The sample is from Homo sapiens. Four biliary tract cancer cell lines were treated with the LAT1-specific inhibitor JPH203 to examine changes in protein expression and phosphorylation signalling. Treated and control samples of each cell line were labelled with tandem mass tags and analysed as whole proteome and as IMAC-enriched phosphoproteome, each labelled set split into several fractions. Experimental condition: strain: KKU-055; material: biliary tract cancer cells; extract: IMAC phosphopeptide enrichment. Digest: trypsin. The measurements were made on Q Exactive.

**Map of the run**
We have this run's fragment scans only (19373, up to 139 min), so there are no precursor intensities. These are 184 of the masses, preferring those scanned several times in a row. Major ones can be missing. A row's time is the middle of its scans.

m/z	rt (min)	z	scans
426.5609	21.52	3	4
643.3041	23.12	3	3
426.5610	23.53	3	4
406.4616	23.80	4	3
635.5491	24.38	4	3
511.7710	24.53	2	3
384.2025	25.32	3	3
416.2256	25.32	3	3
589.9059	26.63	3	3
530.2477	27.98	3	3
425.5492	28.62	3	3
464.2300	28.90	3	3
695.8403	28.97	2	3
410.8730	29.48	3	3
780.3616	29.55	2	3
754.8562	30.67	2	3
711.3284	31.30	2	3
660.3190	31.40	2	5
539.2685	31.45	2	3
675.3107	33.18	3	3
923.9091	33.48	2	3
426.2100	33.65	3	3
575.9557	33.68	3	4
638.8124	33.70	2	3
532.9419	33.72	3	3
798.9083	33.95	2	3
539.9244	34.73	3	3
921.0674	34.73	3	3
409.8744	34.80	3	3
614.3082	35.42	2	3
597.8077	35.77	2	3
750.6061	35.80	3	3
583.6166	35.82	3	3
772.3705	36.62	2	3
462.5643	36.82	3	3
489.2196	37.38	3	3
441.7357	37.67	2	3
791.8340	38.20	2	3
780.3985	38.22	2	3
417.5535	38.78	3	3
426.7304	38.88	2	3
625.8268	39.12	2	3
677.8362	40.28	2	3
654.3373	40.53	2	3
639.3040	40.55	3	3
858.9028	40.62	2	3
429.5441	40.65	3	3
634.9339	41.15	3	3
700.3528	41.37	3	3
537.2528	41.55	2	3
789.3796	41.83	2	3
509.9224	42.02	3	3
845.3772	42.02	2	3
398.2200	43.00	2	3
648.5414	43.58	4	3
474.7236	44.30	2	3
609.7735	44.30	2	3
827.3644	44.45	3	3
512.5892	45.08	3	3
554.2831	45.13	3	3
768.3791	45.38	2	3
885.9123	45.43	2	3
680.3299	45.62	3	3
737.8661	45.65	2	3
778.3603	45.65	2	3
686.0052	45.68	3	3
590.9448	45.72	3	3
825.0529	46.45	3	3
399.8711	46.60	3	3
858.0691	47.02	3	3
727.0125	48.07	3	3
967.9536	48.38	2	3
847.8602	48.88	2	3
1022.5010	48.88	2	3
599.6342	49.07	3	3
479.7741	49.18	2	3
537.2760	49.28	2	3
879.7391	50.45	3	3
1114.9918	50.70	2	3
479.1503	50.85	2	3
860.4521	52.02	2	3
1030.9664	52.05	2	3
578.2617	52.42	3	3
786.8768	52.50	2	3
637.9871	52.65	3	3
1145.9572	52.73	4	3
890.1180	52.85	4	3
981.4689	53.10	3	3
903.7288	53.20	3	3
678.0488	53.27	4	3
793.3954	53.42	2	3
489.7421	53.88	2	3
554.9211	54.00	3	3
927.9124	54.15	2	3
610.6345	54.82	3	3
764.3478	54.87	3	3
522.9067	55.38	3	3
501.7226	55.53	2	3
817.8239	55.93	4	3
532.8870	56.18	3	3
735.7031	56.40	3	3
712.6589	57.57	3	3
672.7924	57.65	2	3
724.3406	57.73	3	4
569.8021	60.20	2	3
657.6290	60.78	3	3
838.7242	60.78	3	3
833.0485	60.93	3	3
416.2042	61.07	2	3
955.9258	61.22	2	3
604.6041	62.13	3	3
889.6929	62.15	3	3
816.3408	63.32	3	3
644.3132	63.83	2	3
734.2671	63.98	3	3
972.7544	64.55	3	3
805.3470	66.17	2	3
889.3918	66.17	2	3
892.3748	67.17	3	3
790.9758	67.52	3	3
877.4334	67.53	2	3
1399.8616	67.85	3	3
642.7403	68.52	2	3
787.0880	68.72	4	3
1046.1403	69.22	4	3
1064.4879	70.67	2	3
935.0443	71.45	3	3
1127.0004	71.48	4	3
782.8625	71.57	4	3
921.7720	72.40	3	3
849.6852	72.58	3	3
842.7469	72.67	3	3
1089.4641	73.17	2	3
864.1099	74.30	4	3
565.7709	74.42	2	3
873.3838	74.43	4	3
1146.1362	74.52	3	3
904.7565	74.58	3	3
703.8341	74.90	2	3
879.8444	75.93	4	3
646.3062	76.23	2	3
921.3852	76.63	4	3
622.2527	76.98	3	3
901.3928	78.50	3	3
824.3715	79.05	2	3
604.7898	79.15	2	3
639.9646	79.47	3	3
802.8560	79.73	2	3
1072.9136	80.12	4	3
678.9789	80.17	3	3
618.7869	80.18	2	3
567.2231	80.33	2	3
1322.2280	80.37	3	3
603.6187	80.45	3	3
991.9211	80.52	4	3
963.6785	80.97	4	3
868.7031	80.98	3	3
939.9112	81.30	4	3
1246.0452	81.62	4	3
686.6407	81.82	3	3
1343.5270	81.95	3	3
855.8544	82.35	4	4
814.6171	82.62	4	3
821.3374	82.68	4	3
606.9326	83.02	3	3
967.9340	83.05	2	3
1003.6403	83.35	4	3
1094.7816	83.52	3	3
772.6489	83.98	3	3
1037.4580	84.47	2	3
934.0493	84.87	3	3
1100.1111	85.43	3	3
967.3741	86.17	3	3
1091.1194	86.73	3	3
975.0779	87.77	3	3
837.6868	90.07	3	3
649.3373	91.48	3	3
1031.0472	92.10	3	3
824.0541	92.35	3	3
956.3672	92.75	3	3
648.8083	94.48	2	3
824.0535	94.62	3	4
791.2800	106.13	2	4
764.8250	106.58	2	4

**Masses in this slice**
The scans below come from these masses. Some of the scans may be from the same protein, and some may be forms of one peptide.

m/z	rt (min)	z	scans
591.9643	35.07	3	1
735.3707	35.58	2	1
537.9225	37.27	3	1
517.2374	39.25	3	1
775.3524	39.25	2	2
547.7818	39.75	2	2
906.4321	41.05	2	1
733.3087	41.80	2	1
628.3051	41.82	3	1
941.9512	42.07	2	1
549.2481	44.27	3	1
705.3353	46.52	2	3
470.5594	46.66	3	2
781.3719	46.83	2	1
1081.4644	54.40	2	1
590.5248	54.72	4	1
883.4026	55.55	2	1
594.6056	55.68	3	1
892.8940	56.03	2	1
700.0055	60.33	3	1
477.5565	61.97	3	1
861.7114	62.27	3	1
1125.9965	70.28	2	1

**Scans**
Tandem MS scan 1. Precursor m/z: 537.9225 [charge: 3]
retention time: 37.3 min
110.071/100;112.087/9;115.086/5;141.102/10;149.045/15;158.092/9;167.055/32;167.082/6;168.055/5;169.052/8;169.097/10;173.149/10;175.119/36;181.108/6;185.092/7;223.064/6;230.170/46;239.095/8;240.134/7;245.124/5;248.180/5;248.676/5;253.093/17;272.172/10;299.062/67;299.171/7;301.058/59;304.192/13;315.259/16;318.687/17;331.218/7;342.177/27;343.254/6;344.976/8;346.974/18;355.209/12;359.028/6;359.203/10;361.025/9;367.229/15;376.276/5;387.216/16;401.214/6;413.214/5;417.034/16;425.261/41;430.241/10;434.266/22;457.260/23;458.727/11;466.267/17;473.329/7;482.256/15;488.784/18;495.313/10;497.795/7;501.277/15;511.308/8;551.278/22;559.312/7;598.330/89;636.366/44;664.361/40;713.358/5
Explained peaks:
110.07  H immonium
112.09  R-NH3 immonium
158.09  y1-NH3
175.12  y1
230.17  whole tag
240.13  internal-PAA
245.12  y2-NH3
342.18  y3-NH3
359.20  y3
367.23  b1
401.21  b5-H3PO4^2
413.21  y4-NH3
430.24  y4
458.73  b6-H3PO4^2
482.26  b2
501.28  y5
551.28  b3-H3PO4
598.33  y6
664.36  b4-H3PO4
713.36  y7
Sequence: [TMT6plex]-HDS[Phospho]LHDPAAPSR
Conf.: 0.99

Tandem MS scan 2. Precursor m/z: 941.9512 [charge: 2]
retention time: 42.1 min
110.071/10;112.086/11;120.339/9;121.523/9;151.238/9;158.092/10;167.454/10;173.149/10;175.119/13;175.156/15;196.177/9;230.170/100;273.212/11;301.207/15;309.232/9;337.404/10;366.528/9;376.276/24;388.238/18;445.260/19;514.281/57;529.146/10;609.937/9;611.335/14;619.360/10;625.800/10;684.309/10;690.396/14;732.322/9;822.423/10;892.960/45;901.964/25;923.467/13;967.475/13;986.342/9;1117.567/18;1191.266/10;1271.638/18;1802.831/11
Explained peaks:
230.17  whole tag
273.21  a1
301.21  b1
376.28  y1
388.24  b2
445.26  b3
514.28  b4-H3PO4
611.34  b5-H3PO4
619.36  y4
690.40  y5
822.42  b8-H3PO4
892.96  precursor-H3PO4^2
1117.57  y10
1271.64  y12
Sequence: [TMT6plex]-ASGS[Phospho]PGPGEGSAGGEK[TMT6plex]
Conf.: 0.99

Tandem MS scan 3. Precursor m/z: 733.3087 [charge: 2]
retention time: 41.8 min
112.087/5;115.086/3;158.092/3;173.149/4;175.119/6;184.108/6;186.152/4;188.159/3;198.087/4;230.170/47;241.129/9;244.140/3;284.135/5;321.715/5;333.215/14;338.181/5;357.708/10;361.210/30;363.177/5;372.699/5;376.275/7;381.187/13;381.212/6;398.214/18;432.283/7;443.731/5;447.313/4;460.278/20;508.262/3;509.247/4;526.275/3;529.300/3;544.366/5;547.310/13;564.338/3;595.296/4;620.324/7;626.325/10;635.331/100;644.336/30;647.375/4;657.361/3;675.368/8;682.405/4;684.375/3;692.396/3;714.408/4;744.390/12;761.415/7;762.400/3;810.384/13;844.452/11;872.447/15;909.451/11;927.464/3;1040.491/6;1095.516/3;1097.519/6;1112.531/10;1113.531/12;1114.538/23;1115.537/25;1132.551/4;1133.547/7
Explained peaks:
112.09  R-NH3 immonium
158.09  y1-NH3
175.12  y1
230.17  whole tag
244.14  y2-H3PO4
333.22  a1
361.21  b1
398.21  y4-H3PO4
432.28  a2
460.28  b2
526.28  y5-H3PO4
529.30  b3-H2O
547.31  b3
647.38  a4
657.36  b4-H2O
675.37  b4
744.39  b5-H3PO4
872.45  b6-H3PO4
Sequence: [TMT6plex]-MVSQS[Phospho]QPGS[Phospho]R
Conf.: 0.99

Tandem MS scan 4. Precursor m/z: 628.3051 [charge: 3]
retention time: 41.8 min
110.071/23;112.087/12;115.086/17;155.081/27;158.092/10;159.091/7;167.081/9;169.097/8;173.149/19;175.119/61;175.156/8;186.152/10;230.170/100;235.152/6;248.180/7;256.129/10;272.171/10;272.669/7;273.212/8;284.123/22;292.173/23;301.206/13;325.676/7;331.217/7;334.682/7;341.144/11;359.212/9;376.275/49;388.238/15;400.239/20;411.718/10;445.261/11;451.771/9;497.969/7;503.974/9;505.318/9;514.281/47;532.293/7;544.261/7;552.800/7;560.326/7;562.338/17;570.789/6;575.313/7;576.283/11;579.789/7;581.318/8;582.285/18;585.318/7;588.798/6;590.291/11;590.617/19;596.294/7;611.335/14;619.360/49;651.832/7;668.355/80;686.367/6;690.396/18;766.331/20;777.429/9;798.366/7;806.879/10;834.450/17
The same neutral mass as scan 2, in a different charge state and at about the same time. Shared peaks include that scan's b1, b2, b3, y1, y4 and y5.
Explained peaks:
230.17  whole tag
272.67  y3-H2O^2
273.21  a1
284.12  internal-PGE
301.21  b1
341.14  internal-GPGE
376.28  y1
388.24  b2
445.26  b3
505.32  y2
514.28  b4-H3PO4
562.34  y3
611.34  b5-H3PO4
619.36  y4
668.36  b6-H3PO4
690.40  y5
766.33  b6
777.43  y6
834.45  y7
Sequence: [TMT6plex]-ASGS[Phospho]PGPGEGSAGGEK[TMT6plex]
Conf.: 0.99

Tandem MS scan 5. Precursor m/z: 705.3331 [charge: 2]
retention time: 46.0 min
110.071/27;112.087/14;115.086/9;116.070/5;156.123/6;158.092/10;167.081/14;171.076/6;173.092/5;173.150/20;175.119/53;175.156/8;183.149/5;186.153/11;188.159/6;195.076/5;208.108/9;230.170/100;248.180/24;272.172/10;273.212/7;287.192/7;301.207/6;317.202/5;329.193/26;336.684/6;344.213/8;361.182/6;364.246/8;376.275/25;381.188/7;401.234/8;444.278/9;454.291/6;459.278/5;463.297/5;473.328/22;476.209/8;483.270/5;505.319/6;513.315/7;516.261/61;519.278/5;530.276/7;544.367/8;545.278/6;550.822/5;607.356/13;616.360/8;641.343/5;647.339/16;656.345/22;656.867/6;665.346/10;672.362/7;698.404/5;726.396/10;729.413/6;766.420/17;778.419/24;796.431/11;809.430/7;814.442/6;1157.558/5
Explained peaks:
112.09  R-NH3 immonium
158.09  y1-NH3
175.12  y1
230.17  whole tag
287.19  b1
329.19  y3
401.23  b2
516.26  b3
656.35  precursor-H3PO4^2
698.40  a5
726.40  b5
796.43  y8-H3PO4
809.43  b6-H2O
Sequence: [TMT6plex]-GNDPLTSS[Phospho]PGR
Conf.: 0.65
Next best: [TMT6plex]-GNDPLT[Phospho]SSPGR [0.20]; [TMT6plex]-GNDPLTS[Phospho]SPGR [0.10]
The fragments leave the site open.

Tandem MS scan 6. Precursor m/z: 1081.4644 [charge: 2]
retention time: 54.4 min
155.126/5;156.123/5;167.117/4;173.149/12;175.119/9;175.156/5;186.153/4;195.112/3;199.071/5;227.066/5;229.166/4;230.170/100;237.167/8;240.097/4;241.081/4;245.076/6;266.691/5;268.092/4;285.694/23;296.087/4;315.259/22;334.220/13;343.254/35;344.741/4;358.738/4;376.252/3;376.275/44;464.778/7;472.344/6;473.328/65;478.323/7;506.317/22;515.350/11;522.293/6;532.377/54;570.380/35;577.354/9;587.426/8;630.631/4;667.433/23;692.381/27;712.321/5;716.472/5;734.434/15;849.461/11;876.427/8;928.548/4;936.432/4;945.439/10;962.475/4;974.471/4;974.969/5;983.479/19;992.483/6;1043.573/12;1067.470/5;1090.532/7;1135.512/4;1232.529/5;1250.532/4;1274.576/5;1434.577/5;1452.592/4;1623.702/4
Explained peaks:
175.12  y1
230.17  whole tag
315.26  a1
343.25  b1
478.32  a2
506.32  b2
515.35  y2-NH3
532.38  y2
577.35  b3
692.38  b4
734.43  y4
849.46  y5
876.43  b6-H3PO4
1090.53  y8-H3PO4
Sequence: [TMT6plex]-LYADS[Phospho]DS[Phospho]GDDSDK[TMT6plex]R
Conf.: 0.85
Next best: anything else [0.15]

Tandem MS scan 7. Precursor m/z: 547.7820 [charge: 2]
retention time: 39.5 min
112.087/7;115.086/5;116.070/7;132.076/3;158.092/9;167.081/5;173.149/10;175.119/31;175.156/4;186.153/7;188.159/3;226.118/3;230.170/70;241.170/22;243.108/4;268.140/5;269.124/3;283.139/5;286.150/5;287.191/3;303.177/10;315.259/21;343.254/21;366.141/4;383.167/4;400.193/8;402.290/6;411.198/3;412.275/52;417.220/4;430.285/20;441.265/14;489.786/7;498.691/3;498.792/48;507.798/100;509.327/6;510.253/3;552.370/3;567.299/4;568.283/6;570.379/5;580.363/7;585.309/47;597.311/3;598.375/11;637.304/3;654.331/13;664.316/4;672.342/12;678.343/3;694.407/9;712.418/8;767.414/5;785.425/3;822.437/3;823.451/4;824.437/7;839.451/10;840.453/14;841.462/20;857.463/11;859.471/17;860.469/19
Explained peaks:
112.09  R-NH3 immonium
158.09  y1-NH3
175.12  y1
230.17  whole tag
283.14  internal-PAN
286.15  y2-NH3
303.18  y2
315.26  a1
343.25  b1
400.19  y3-NH3
411.20  internal-PANQ
412.28  b2-H3PO4
417.22  y3
498.79  precursor-H3PO4^2
509.33  b3-H3PO4
510.25  b2
568.28  y5-NH3
580.36  b4-H3PO4
585.31  y5
654.33  y6-H3PO4
678.34  b4
694.41  b5-H3PO4
Sequence: [TMT6plex]-LS[Phospho]PANQR
Conf.: 0.99

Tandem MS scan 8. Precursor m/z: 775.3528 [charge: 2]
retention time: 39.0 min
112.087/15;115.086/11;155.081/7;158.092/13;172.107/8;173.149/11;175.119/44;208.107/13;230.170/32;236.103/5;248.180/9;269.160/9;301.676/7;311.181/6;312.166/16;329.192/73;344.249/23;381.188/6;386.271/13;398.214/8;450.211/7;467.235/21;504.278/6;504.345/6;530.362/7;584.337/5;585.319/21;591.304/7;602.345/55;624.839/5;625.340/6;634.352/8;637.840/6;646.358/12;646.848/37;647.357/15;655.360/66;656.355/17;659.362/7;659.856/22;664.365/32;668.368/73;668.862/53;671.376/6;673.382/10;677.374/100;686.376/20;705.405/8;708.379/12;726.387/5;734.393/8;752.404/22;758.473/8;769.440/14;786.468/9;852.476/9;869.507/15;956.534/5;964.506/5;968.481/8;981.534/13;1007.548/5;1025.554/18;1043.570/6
Explained peaks:
112.09  R-NH3 immonium
158.09  y1-NH3
175.12  y1
230.17  whole tag
311.18  y3-H2O
312.17  y3-NH3
329.19  y3
386.27  b1
398.21  y4-H3PO4
584.34  b3-H2O
585.32  b3-NH3
602.35  b3
656.36  b4-NH3
673.38  b4
758.47  a5
769.44  b5-NH3
786.47  b5
869.51  b6-H2O
956.53  b7-H3PO4
Sequence: [TMT6plex]-RTDALTS[Phospho]S[Phospho]PGR
Conf.: 0.60
Next best: [TMT6plex]-RTDALT[Phospho]SS[Phospho]PGR [0.40]
The fragments leave the site open.

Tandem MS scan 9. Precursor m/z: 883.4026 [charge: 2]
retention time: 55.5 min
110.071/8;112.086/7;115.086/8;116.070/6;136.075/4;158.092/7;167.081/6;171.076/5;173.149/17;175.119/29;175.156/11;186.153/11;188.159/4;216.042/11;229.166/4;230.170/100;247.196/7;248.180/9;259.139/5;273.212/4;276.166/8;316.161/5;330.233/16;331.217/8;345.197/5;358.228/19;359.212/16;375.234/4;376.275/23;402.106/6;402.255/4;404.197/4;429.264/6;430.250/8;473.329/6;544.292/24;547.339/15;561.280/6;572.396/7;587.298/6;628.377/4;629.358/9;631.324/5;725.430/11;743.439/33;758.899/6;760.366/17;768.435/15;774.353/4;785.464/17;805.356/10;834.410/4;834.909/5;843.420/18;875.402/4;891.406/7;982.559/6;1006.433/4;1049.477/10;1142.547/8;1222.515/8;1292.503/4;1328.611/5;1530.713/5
Explained peaks:
112.09  R-NH3 immonium
136.08  Y immonium
158.09  y1-NH3
175.12  y1
216.04  Y(ph) immonium
230.17  whole tag
259.14  y2-NH3
276.17  y2
330.23  a1
358.23  b1
375.23  y3
402.11  internal-TGY[Phospho]
429.26  b2
544.29  b3
631.32  b4
760.37  b5
774.35  y6
834.41  precursor-H3PO4^2
834.91  precursor-H3PO4^2 M+1
875.40  y7
891.41  b6
1006.43  y8
1049.48  b8
1222.52  y10
1292.50  b9
Sequence: [TMT6plex]-QADSEMTGY[Phospho]VVTR
Conf.: 0.99

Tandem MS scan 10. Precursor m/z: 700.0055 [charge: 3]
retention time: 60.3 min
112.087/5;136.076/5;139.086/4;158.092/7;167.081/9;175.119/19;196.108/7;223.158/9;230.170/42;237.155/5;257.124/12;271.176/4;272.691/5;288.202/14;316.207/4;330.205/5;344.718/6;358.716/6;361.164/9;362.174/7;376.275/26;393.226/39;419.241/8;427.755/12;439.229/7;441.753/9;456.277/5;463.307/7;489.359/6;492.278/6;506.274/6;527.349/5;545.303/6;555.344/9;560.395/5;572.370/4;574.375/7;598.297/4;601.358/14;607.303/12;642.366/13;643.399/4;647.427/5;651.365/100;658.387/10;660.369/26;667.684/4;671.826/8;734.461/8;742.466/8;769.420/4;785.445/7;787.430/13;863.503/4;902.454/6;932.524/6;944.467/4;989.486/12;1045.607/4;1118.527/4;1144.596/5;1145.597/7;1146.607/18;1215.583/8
Explained peaks:
112.09  R-NH3 immonium
158.09  y1-NH3
175.12  y1
230.17  whole tag
237.16  b2^2
271.18  y2-NH3
288.20  y2
330.21  b4^2
358.72  b5^2
393.23  b6-H3PO4^2
441.75  b7-H3PO4^2
456.28  b2-NH3
506.27  b8-H3PO4^2
545.30  y4
555.34  b3-NH3
572.37  b3
607.30  b10-H3PO4^2
658.39  y5
671.83  b11-H3PO4^2
769.42  y6-H2O
785.45  b6-H3PO4
787.43  y6
902.45  y7
989.49  y8
1118.53  y9
1215.58  y10
Sequence: [TMT6plex]-RSVSGS[Phospho]PESDELQELR
Conf.: 0.99

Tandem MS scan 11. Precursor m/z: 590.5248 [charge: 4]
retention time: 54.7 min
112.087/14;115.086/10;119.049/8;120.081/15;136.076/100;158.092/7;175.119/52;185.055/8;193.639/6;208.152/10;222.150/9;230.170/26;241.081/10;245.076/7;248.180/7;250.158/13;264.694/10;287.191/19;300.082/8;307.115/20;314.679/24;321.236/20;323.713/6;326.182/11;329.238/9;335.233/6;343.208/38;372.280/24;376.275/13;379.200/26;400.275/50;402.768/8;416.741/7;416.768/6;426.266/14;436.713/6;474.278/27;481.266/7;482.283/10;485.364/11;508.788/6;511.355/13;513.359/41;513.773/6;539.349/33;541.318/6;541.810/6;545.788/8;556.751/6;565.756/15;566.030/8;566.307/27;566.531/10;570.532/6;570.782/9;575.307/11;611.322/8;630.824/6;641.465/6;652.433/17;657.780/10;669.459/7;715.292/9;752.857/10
Explained peaks:
112.09  R-NH3 immonium
136.08  Y immonium
158.09  y1-NH3
175.12  y1
193.64  b1^2
222.15  b2^2
230.17  whole tag
245.08  internal-DE
250.16  y4^2
314.68  y5^2
326.18  y3-NH3
335.23  b4^2
343.21  y3
379.20  y6^2
416.77  b5^2
426.27  b2-NH3
436.71  y7^2
474.28  b6^2
482.28  y4-NH3
508.79  b7-H3PO4^2
539.35  b3-NH3
556.75  y9-H2O^2
565.76  y9^2
566.03  precursor-H3PO4^4
566.31  b8-H3PO4^2
611.32  y5-NH3
630.82  b9-H3PO4^2
641.47  a4
652.43  b4-NH3
657.78  y11-H3PO4^2
669.46  b4
715.29  y12-H3PO4^2
752.86  b11-H3PO4^2
Sequence: [TMT6plex]-RGLLYDS[Phospho]DEEDEERPAR
Conf.: 0.99

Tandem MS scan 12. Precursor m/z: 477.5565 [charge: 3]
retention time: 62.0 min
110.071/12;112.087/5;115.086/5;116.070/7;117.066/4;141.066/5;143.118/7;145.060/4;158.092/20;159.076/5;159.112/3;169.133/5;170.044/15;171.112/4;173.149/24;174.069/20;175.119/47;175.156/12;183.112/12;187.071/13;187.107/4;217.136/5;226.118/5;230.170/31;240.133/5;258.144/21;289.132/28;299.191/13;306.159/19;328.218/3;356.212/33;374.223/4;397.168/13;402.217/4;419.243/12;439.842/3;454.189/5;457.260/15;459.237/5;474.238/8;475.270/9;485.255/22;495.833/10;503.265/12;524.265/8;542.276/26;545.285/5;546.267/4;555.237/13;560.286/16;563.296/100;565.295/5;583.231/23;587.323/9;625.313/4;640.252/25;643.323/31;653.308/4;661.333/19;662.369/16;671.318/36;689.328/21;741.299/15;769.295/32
Explained peaks:
112.09  R-NH3 immonium
117.07  internal-SG-CO
143.12  internal-GL-CO
145.06  internal-SG
158.09  y1-NH3
159.08  internal-GE-CO
159.11  internal-VS-CO
171.11  internal-GL
175.12  y1
187.07  internal-GE
187.11  internal-VS
230.17  whole tag
240.13  internal-SGL-H2O
258.14  internal-SGL
289.13  y2-NH3
306.16  y2
356.21  b2-H3PO4
397.17  b1
402.22  y3-NH3
419.24  y3
454.19  b2
459.24  y4-NH3
485.26  b3-H3PO4
542.28  b4-H3PO4
545.29  y5-H2O
546.27  y5-NH3
555.24  a3
563.30  y5
583.23  b3
640.25  b4
662.37  y6
671.32  b5-H3PO4
741.30  a5
769.30  b5
Sequence: [TMT6plex]-S[Phospho]GEGEVSGLMR
Conf.: 0.99

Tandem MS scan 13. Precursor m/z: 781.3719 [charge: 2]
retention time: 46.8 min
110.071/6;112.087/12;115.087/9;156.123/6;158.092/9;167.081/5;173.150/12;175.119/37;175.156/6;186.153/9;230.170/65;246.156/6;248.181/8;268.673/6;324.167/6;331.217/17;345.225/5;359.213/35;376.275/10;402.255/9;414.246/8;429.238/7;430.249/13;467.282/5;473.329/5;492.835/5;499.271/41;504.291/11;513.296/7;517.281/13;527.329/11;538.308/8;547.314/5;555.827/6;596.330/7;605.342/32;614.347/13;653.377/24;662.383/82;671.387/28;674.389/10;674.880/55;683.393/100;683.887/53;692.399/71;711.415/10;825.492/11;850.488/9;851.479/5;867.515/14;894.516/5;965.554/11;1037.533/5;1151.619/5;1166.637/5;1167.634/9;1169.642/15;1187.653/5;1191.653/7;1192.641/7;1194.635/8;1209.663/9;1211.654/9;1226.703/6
Explained peaks:
112.09  R-NH3 immonium
158.09  y1-NH3
175.12  y1
230.17  whole tag
246.16  y2
331.22  a1
345.23  y3
359.21  b1
402.26  a2
414.25  y4-H3PO4
430.25  b2
499.27  b3-H3PO4
527.33  y5-H3PO4
867.52  y8-H3PO4
Sequence: [TMT6plex]-EAS[Phospho]PSRLS[Phospho]VAR
Conf.: 0.65
Next best: [TMT6plex]-EASPS[Phospho]RLS[Phospho]VAR [0.30]
The fragments leave the site open.

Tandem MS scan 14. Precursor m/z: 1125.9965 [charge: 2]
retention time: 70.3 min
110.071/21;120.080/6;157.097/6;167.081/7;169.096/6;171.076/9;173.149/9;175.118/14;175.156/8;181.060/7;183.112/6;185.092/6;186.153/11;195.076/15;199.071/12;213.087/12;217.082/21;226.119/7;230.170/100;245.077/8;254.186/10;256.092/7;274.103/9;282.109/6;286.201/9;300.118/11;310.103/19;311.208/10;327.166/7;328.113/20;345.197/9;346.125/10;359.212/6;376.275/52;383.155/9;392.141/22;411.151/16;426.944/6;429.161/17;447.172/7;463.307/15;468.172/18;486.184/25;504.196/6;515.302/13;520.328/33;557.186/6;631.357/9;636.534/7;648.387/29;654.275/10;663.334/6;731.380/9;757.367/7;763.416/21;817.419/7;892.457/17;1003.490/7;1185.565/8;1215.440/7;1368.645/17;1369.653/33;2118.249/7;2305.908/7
Explained peaks:
213.09  b2-H2O
230.17  whole tag
256.09  internal-DTG-H2O
274.10  internal-DTG
328.11  b3-H2O
346.13  b3
376.28  y1
429.16  b4-H2O
447.17  b4
463.31  y2
486.18  b5-H2O
504.20  b5
520.33  y3
631.36  y4-NH3
648.39  y4
763.42  y5
892.46  y6
1003.49  y7-H2O
1368.65  y10
Sequence: [Acetyl]-STDTGVS[Phospho]LPSYEEDQGSK[TMT6plex]
Conf.: 0.98

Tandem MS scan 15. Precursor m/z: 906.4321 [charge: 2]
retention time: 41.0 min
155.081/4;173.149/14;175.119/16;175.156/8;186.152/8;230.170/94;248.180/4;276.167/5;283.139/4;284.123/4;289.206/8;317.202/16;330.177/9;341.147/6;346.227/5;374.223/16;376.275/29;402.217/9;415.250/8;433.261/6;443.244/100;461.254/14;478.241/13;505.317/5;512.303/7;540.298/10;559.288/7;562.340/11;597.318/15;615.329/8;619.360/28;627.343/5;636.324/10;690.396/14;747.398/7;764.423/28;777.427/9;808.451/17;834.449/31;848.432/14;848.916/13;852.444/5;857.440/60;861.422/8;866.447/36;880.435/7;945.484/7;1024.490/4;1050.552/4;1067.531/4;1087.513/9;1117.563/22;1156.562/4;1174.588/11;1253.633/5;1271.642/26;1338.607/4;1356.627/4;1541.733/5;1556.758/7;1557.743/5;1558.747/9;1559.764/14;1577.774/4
Relative to scan 2, this peptide measures about 71.04 Da lighter. Recurring here: scan 2's y1, y4, y5, y10 and y12. Moved by the same mass: that scan's b2 to 317.20 (b1 here), b3 to 374.22 (b2 here).
Explained peaks:
155.08  internal-PG
230.17  whole tag
284.12  internal-PGE
289.21  a1
317.20  b1
341.15  internal-GPGE
346.23  a2
374.22  b2
376.28  y1
443.24  b3-H3PO4
505.32  y2
540.30  b4-H3PO4
559.29  y10^2
562.34  y3
597.32  b5-H3PO4
619.36  y4
636.32  y12^2
690.40  y5
777.43  y6
834.45  y7
857.44  precursor-H3PO4^2
880.44  b8-H3PO4
945.48  y8-H2O
1024.49  b10-H3PO4
1117.56  y10
1174.59  y11
1253.63  y12-H2O
1271.64  y12
1338.61  b14-H3PO4
Sequence: [TMT6plex]-SGS[Phospho]PGPGEGSAGGEK[TMT6plex]
Conf.: 0.99

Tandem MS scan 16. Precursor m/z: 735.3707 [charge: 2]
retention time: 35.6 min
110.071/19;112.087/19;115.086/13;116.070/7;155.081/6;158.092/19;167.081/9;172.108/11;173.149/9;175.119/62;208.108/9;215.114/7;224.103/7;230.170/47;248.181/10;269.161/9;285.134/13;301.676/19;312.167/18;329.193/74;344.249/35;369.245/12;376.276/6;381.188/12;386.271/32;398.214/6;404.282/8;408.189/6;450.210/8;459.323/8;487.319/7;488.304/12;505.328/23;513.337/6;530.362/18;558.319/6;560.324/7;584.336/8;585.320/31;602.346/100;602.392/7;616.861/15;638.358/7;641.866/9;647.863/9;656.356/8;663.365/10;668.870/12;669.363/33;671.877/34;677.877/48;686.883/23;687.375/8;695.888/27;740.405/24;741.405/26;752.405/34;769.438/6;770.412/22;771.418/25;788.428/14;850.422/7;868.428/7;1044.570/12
Explained peaks:
112.09  R-NH3 immonium
158.09  y1-NH3
175.12  y1
215.11  y2-NH3
230.17  whole tag
312.17  y3-NH3
329.19  y3
386.27  b1
398.21  y4-H3PO4
459.32  a2
487.32  b2
584.34  b3-H2O
585.32  b3-NH3
602.35  b3
656.36  b4-NH3
769.44  b5-NH3
770.41  y8-H3PO4
Sequence: [TMT6plex]-RTDALTSS[Phospho]PGR
Conf.: 0.90
Next best: [TMT6plex]-RTDALTS[Phospho]SPGR [0.05]
The fragments leave the site open.

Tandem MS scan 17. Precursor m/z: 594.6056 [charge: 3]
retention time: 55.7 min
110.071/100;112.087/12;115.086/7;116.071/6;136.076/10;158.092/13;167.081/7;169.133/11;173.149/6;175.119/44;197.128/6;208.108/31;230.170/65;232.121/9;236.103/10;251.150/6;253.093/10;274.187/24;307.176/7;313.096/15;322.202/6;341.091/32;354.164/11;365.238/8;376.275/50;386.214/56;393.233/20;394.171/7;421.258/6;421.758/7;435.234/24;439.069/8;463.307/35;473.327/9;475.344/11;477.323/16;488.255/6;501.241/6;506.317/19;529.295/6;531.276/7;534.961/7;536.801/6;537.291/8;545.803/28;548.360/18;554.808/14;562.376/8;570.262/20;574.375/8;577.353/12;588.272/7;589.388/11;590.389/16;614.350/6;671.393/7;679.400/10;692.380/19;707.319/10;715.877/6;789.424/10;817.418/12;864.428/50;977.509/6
Explained peaks:
110.07  H immonium
112.09  R-NH3 immonium
136.08  Y immonium
158.09  y1-NH3
175.12  y1
230.17  whole tag
354.16  y7-H3PO4^2
365.24  a1
386.21  y4
393.23  b1
501.24  y5
506.32  b2
570.26  y6-H3PO4
577.35  b3
692.38  b4
707.32  y7-H3PO4
864.43  b6
977.51  b7
Sequence: [TMT6plex]-YLADGDLHS[Phospho]DGPGR
Conf.: 0.99

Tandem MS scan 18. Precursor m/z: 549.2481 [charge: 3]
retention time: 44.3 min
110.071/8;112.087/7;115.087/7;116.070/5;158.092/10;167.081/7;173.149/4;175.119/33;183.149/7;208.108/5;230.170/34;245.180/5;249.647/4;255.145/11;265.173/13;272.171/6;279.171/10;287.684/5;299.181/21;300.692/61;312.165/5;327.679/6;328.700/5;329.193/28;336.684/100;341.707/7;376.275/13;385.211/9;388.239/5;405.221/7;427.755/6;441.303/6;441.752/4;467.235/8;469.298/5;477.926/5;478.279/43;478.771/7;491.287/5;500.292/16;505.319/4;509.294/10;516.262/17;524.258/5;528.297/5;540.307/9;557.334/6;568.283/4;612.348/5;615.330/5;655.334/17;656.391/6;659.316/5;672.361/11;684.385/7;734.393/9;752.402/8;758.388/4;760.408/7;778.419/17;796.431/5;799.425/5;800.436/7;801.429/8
Explained peaks:
112.09  R-NH3 immonium
158.09  y1-NH3
175.12  y1
230.17  whole tag
279.17  b3^2
312.17  y3-NH3
327.68  b4-H2O^2
329.19  y3
336.68  b4^2
385.21  b5^2
441.75  b6^2
540.31  b3-NH3
557.33  b3
655.33  b4-NH3
672.36  b4
Sequence: [TMT6plex]-RGNDPLTS[Phospho]S[Phospho]PGR
Conf.: 0.60
Next best: [TMT6plex]-RGNDPLT[Phospho]SS[Phospho]PGR [0.25]; [TMT6plex]-RGNDPLT[Phospho]S[Phospho]SPGR [0.10]
The fragments leave the site open.

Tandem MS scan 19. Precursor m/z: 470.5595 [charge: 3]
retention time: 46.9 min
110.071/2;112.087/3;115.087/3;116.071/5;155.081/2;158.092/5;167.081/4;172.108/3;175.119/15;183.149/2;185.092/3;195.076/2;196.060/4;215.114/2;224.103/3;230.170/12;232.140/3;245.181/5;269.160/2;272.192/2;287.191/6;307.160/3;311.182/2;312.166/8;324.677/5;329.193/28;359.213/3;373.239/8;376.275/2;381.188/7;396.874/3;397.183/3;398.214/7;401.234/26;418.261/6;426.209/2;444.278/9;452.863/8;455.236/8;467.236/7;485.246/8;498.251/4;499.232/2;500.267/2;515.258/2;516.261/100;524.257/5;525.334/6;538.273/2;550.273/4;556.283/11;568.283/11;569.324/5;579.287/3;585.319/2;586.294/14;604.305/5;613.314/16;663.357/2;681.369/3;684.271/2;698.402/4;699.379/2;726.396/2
Explained peaks:
112.09  R-NH3 immonium
155.08  internal-PG
158.09  y1-NH3
175.12  y1
215.11  y2-NH3
230.17  whole tag
232.14  y2
287.19  b1
311.18  y3-H2O
312.17  y3-NH3
329.19  y3
373.24  a2
398.21  y4-H3PO4
401.23  b2
485.25  y5-H3PO4
498.25  b3-H2O
499.23  b3-NH3
516.26  b3
585.32  a4
586.29  y6-H3PO4
613.31  b4
684.27  y6
698.40  a5
699.38  y7-H3PO4
726.40  b5
Sequence: [TMT6plex]-GNDPLTSS[Phospho]PGR
Conf.: 0.95

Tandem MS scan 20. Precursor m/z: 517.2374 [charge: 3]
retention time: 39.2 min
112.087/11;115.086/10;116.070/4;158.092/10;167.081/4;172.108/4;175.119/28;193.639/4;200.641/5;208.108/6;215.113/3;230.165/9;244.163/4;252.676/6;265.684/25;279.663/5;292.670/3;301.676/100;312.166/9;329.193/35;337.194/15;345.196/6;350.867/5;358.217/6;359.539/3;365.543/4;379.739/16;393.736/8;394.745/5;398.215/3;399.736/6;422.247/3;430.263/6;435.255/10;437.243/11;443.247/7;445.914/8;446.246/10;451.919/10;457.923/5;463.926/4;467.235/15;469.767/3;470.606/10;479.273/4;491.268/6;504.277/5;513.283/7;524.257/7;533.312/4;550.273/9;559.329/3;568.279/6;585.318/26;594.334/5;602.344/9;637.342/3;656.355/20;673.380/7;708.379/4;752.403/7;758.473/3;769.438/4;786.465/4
Compared with scan 16, this peptide measures about 79.96 Da heavier. The peaks in common include that scan's b3, y1 and y3.
Explained peaks:
112.09  R-NH3 immonium
158.09  y1-NH3
175.12  y1
193.64  b1^2
215.11  y2-NH3
244.16  b2^2
292.67  b3-H2O^2
301.68  b3^2
312.17  y3-NH3
329.19  y3
337.19  b4^2
393.74  b5^2
398.22  y4-H3PO4
435.26  b6-H3PO4^2
585.32  b3-NH3
602.34  b3
656.36  b4-NH3
673.38  b4
758.47  a5
769.44  b5-NH3
786.47  b5
Sequence: [TMT6plex]-RTDALT[Phospho]SS[Phospho]PGR
Conf.: 0.75
Next best: [TMT6plex]-RTDALTS[Phospho]S[Phospho]PGR [0.15]; [TMT6plex]-RTDALT[Phospho]S[Phospho]SPGR [0.10]
The fragments leave the site open.

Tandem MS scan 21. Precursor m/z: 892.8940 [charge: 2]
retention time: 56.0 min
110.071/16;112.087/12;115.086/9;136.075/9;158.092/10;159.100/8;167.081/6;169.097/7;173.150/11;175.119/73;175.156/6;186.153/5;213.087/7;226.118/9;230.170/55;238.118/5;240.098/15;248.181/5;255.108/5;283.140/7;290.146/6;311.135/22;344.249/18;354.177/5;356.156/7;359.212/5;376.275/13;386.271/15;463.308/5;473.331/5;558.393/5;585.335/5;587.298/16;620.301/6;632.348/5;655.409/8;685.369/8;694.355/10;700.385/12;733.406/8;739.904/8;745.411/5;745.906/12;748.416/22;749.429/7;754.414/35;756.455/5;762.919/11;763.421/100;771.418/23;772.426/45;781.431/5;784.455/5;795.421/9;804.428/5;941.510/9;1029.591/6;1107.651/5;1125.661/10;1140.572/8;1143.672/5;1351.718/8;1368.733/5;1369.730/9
Explained peaks: no ion series assigned
Sequence: no reliable match

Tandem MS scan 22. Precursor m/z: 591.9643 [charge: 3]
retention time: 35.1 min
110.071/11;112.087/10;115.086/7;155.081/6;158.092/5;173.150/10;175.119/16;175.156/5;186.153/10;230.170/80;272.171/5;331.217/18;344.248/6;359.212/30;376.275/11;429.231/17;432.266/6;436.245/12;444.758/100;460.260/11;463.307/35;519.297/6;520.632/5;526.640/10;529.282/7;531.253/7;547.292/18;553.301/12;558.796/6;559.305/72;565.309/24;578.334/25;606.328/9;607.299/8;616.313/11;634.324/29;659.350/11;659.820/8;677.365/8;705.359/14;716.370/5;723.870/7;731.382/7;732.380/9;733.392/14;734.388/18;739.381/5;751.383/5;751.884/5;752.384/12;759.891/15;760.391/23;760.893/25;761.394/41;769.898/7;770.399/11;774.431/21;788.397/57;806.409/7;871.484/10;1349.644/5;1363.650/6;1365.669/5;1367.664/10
Explained peaks:
112.09  R-NH3 immonium
155.08  internal-PG
230.17  whole tag
331.22  a1
359.21  b1
376.28  y1
432.27  a2
436.25  y6-NH3^2
444.76  y6^2
460.26  b2
463.31  y2
519.30  a3
529.28  b3-H2O
547.29  b3
559.31  precursor-H3PO4^3
565.31  y9-H3PO4^2
578.33  y3
606.33  a4
607.30  b10-H3PO4^2
616.31  b4-H2O
634.32  b4
659.35  y11-H3PO4^2
677.37  a5
705.36  b5
774.43  y5-NH3
788.40  b6-H3PO4
871.48  y6-NH3
Sequence: [TMT6plex]-ETSSAT[Phospho]PGRDSK[TMT6plex]
Conf.: 0.99

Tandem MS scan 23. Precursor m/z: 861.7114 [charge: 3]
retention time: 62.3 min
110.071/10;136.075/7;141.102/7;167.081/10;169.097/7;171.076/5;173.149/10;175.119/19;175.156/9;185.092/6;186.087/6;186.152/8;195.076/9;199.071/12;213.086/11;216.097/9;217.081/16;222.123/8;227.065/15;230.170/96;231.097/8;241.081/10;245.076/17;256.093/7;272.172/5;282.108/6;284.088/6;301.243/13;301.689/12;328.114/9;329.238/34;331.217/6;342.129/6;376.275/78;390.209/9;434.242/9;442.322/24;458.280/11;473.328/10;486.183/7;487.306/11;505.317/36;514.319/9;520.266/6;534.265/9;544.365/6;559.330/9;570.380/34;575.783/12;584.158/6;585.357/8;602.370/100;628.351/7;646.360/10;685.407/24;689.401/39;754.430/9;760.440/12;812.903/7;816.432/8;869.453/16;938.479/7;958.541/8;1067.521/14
Explained peaks:
167.08  internal-SP-H2O
185.09  internal-SP
186.09  internal-NA
199.07  internal-DT-H2O
213.09  internal-ET-H2O
216.10  internal-TN
217.08  internal-DT
227.07  internal-ED-H2O
230.17  whole tag
231.10  internal-ET
245.08  internal-ED
301.24  a1
301.69  y3^2
329.24  b1
376.28  y1
442.32  b2
487.31  y2-H2O
505.32  y2
570.38  b3
602.37  y3
685.41  b4
689.40  y4
754.43  b5-H3PO4
760.44  y5
869.45  b6-H3PO4
Sequence: [TMT6plex]-VLQDS[Phospho]DS[Phospho]ETEDTNASPEK[TMT6plex]
Conf.: 0.40
Next best: [TMT6plex]-VLQDS[Phospho]DSET[Phospho]EDTNASPEK[TMT6plex] [0.35]; [TMT6plex]-VLQDS[Phospho]DSETEDT[Phospho]NASPEK[TMT6plex] [0.15]; [TMT6plex]-VLQDSDS[Phospho]ET[Phospho]EDTNASPEK[TMT6plex] [0.05]
The fragments leave the site open.

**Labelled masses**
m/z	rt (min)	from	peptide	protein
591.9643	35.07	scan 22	[TMT6plex]-ETSSAT[Phospho]PGRDSK[TMT6plex]	AFF4
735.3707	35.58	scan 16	[TMT6plex]-RTDALTSS[Phospho]PGR (site uncertain)	MCM2
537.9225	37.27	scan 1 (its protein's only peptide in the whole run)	[TMT6plex]-HDS[Phospho]LHDPAAPSR	ANKS1A (rests on one peptide)
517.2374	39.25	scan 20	[TMT6plex]-RTDALT[Phospho]SS[Phospho]PGR (site uncertain)	MCM2
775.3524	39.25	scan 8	[TMT6plex]-RTDALTS[Phospho]S[Phospho]PGR (site uncertain)	MCM2
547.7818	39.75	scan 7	[TMT6plex]-LS[Phospho]PANQR	TRIM28
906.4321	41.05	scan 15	[TMT6plex]-SGS[Phospho]PGPGEGSAGGEK[TMT6plex]	TRIM28
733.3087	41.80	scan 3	[TMT6plex]-MVSQS[Phospho]QPGS[Phospho]R	CLASP2
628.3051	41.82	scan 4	[TMT6plex]-ASGS[Phospho]PGPGEGSAGGEK[TMT6plex]	TRIM28
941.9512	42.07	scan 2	[TMT6plex]-ASGS[Phospho]PGPGEGSAGGEK[TMT6plex]	TRIM28
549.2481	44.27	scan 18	[TMT6plex]-RGNDPLTS[Phospho]S[Phospho]PGR (site uncertain)	MCM2
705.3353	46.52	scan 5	[TMT6plex]-GNDPLTSS[Phospho]PGR (site uncertain)	MCM2
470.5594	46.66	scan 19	[TMT6plex]-GNDPLTSS[Phospho]PGR	MCM2
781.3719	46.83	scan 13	[TMT6plex]-EAS[Phospho]PSRLS[Phospho]VAR (site uncertain)	CLASP2
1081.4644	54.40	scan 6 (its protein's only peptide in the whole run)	[TMT6plex]-LYADS[Phospho]DS[Phospho]GDDSDK[TMT6plex]R	KIF1C (rests on one peptide)
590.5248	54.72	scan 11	[TMT6plex]-RGLLYDS[Phospho]DEEDEERPAR	MCM2
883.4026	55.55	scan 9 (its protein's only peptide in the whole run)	[TMT6plex]-QADSEMTGY[Phospho]VVTR	MAPK12 (rests on one peptide)
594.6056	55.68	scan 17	[TMT6plex]-YLADGDLHS[Phospho]DGPGR	CLSPN
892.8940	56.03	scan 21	unassigned	-
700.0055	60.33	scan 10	[TMT6plex]-RSVSGS[Phospho]PESDELQELR	TICRR
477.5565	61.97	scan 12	[TMT6plex]-S[Phospho]GEGEVSGLMR	TRIM28
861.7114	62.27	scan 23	[TMT6plex]-VLQDS[Phospho]DS[Phospho]ETEDTNASPEK[TMT6plex] (site uncertain)	CLSPN
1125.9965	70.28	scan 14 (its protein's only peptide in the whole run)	[Acetyl]-STDTGVS[Phospho]LPSYEEDQGSK[TMT6plex]	HIGD1A (rests on one peptide)

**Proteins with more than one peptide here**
- Scans 2, 4, 7, 12 and 15: 4 peptides of Transcription intermediary factor 1-beta (TRIM28, Q13263). These scans cover residues 16-31, 473-483 and 696-702 of its 835 residues.
- Scans 3 and 13: 2 peptides of CLIP-associating protein 2 (CLASP2, O75122). These scans cover residues 451-460 and 505-515 of its 1294 residues.
- Scans 5, 8, 11, 16, 18, 19 and 20: 4 peptides of DNA replication licensing factor MCM2 (MCM2, P49736). These scans cover residues 19-30, 34-44 and 133-149 of its 904 residues.
- Scans 17 and 23: 2 peptides of Claspin (CLSPN, Q9HAW4). These scans cover residues 61-78 and 1121-1134 of its 1339 residues.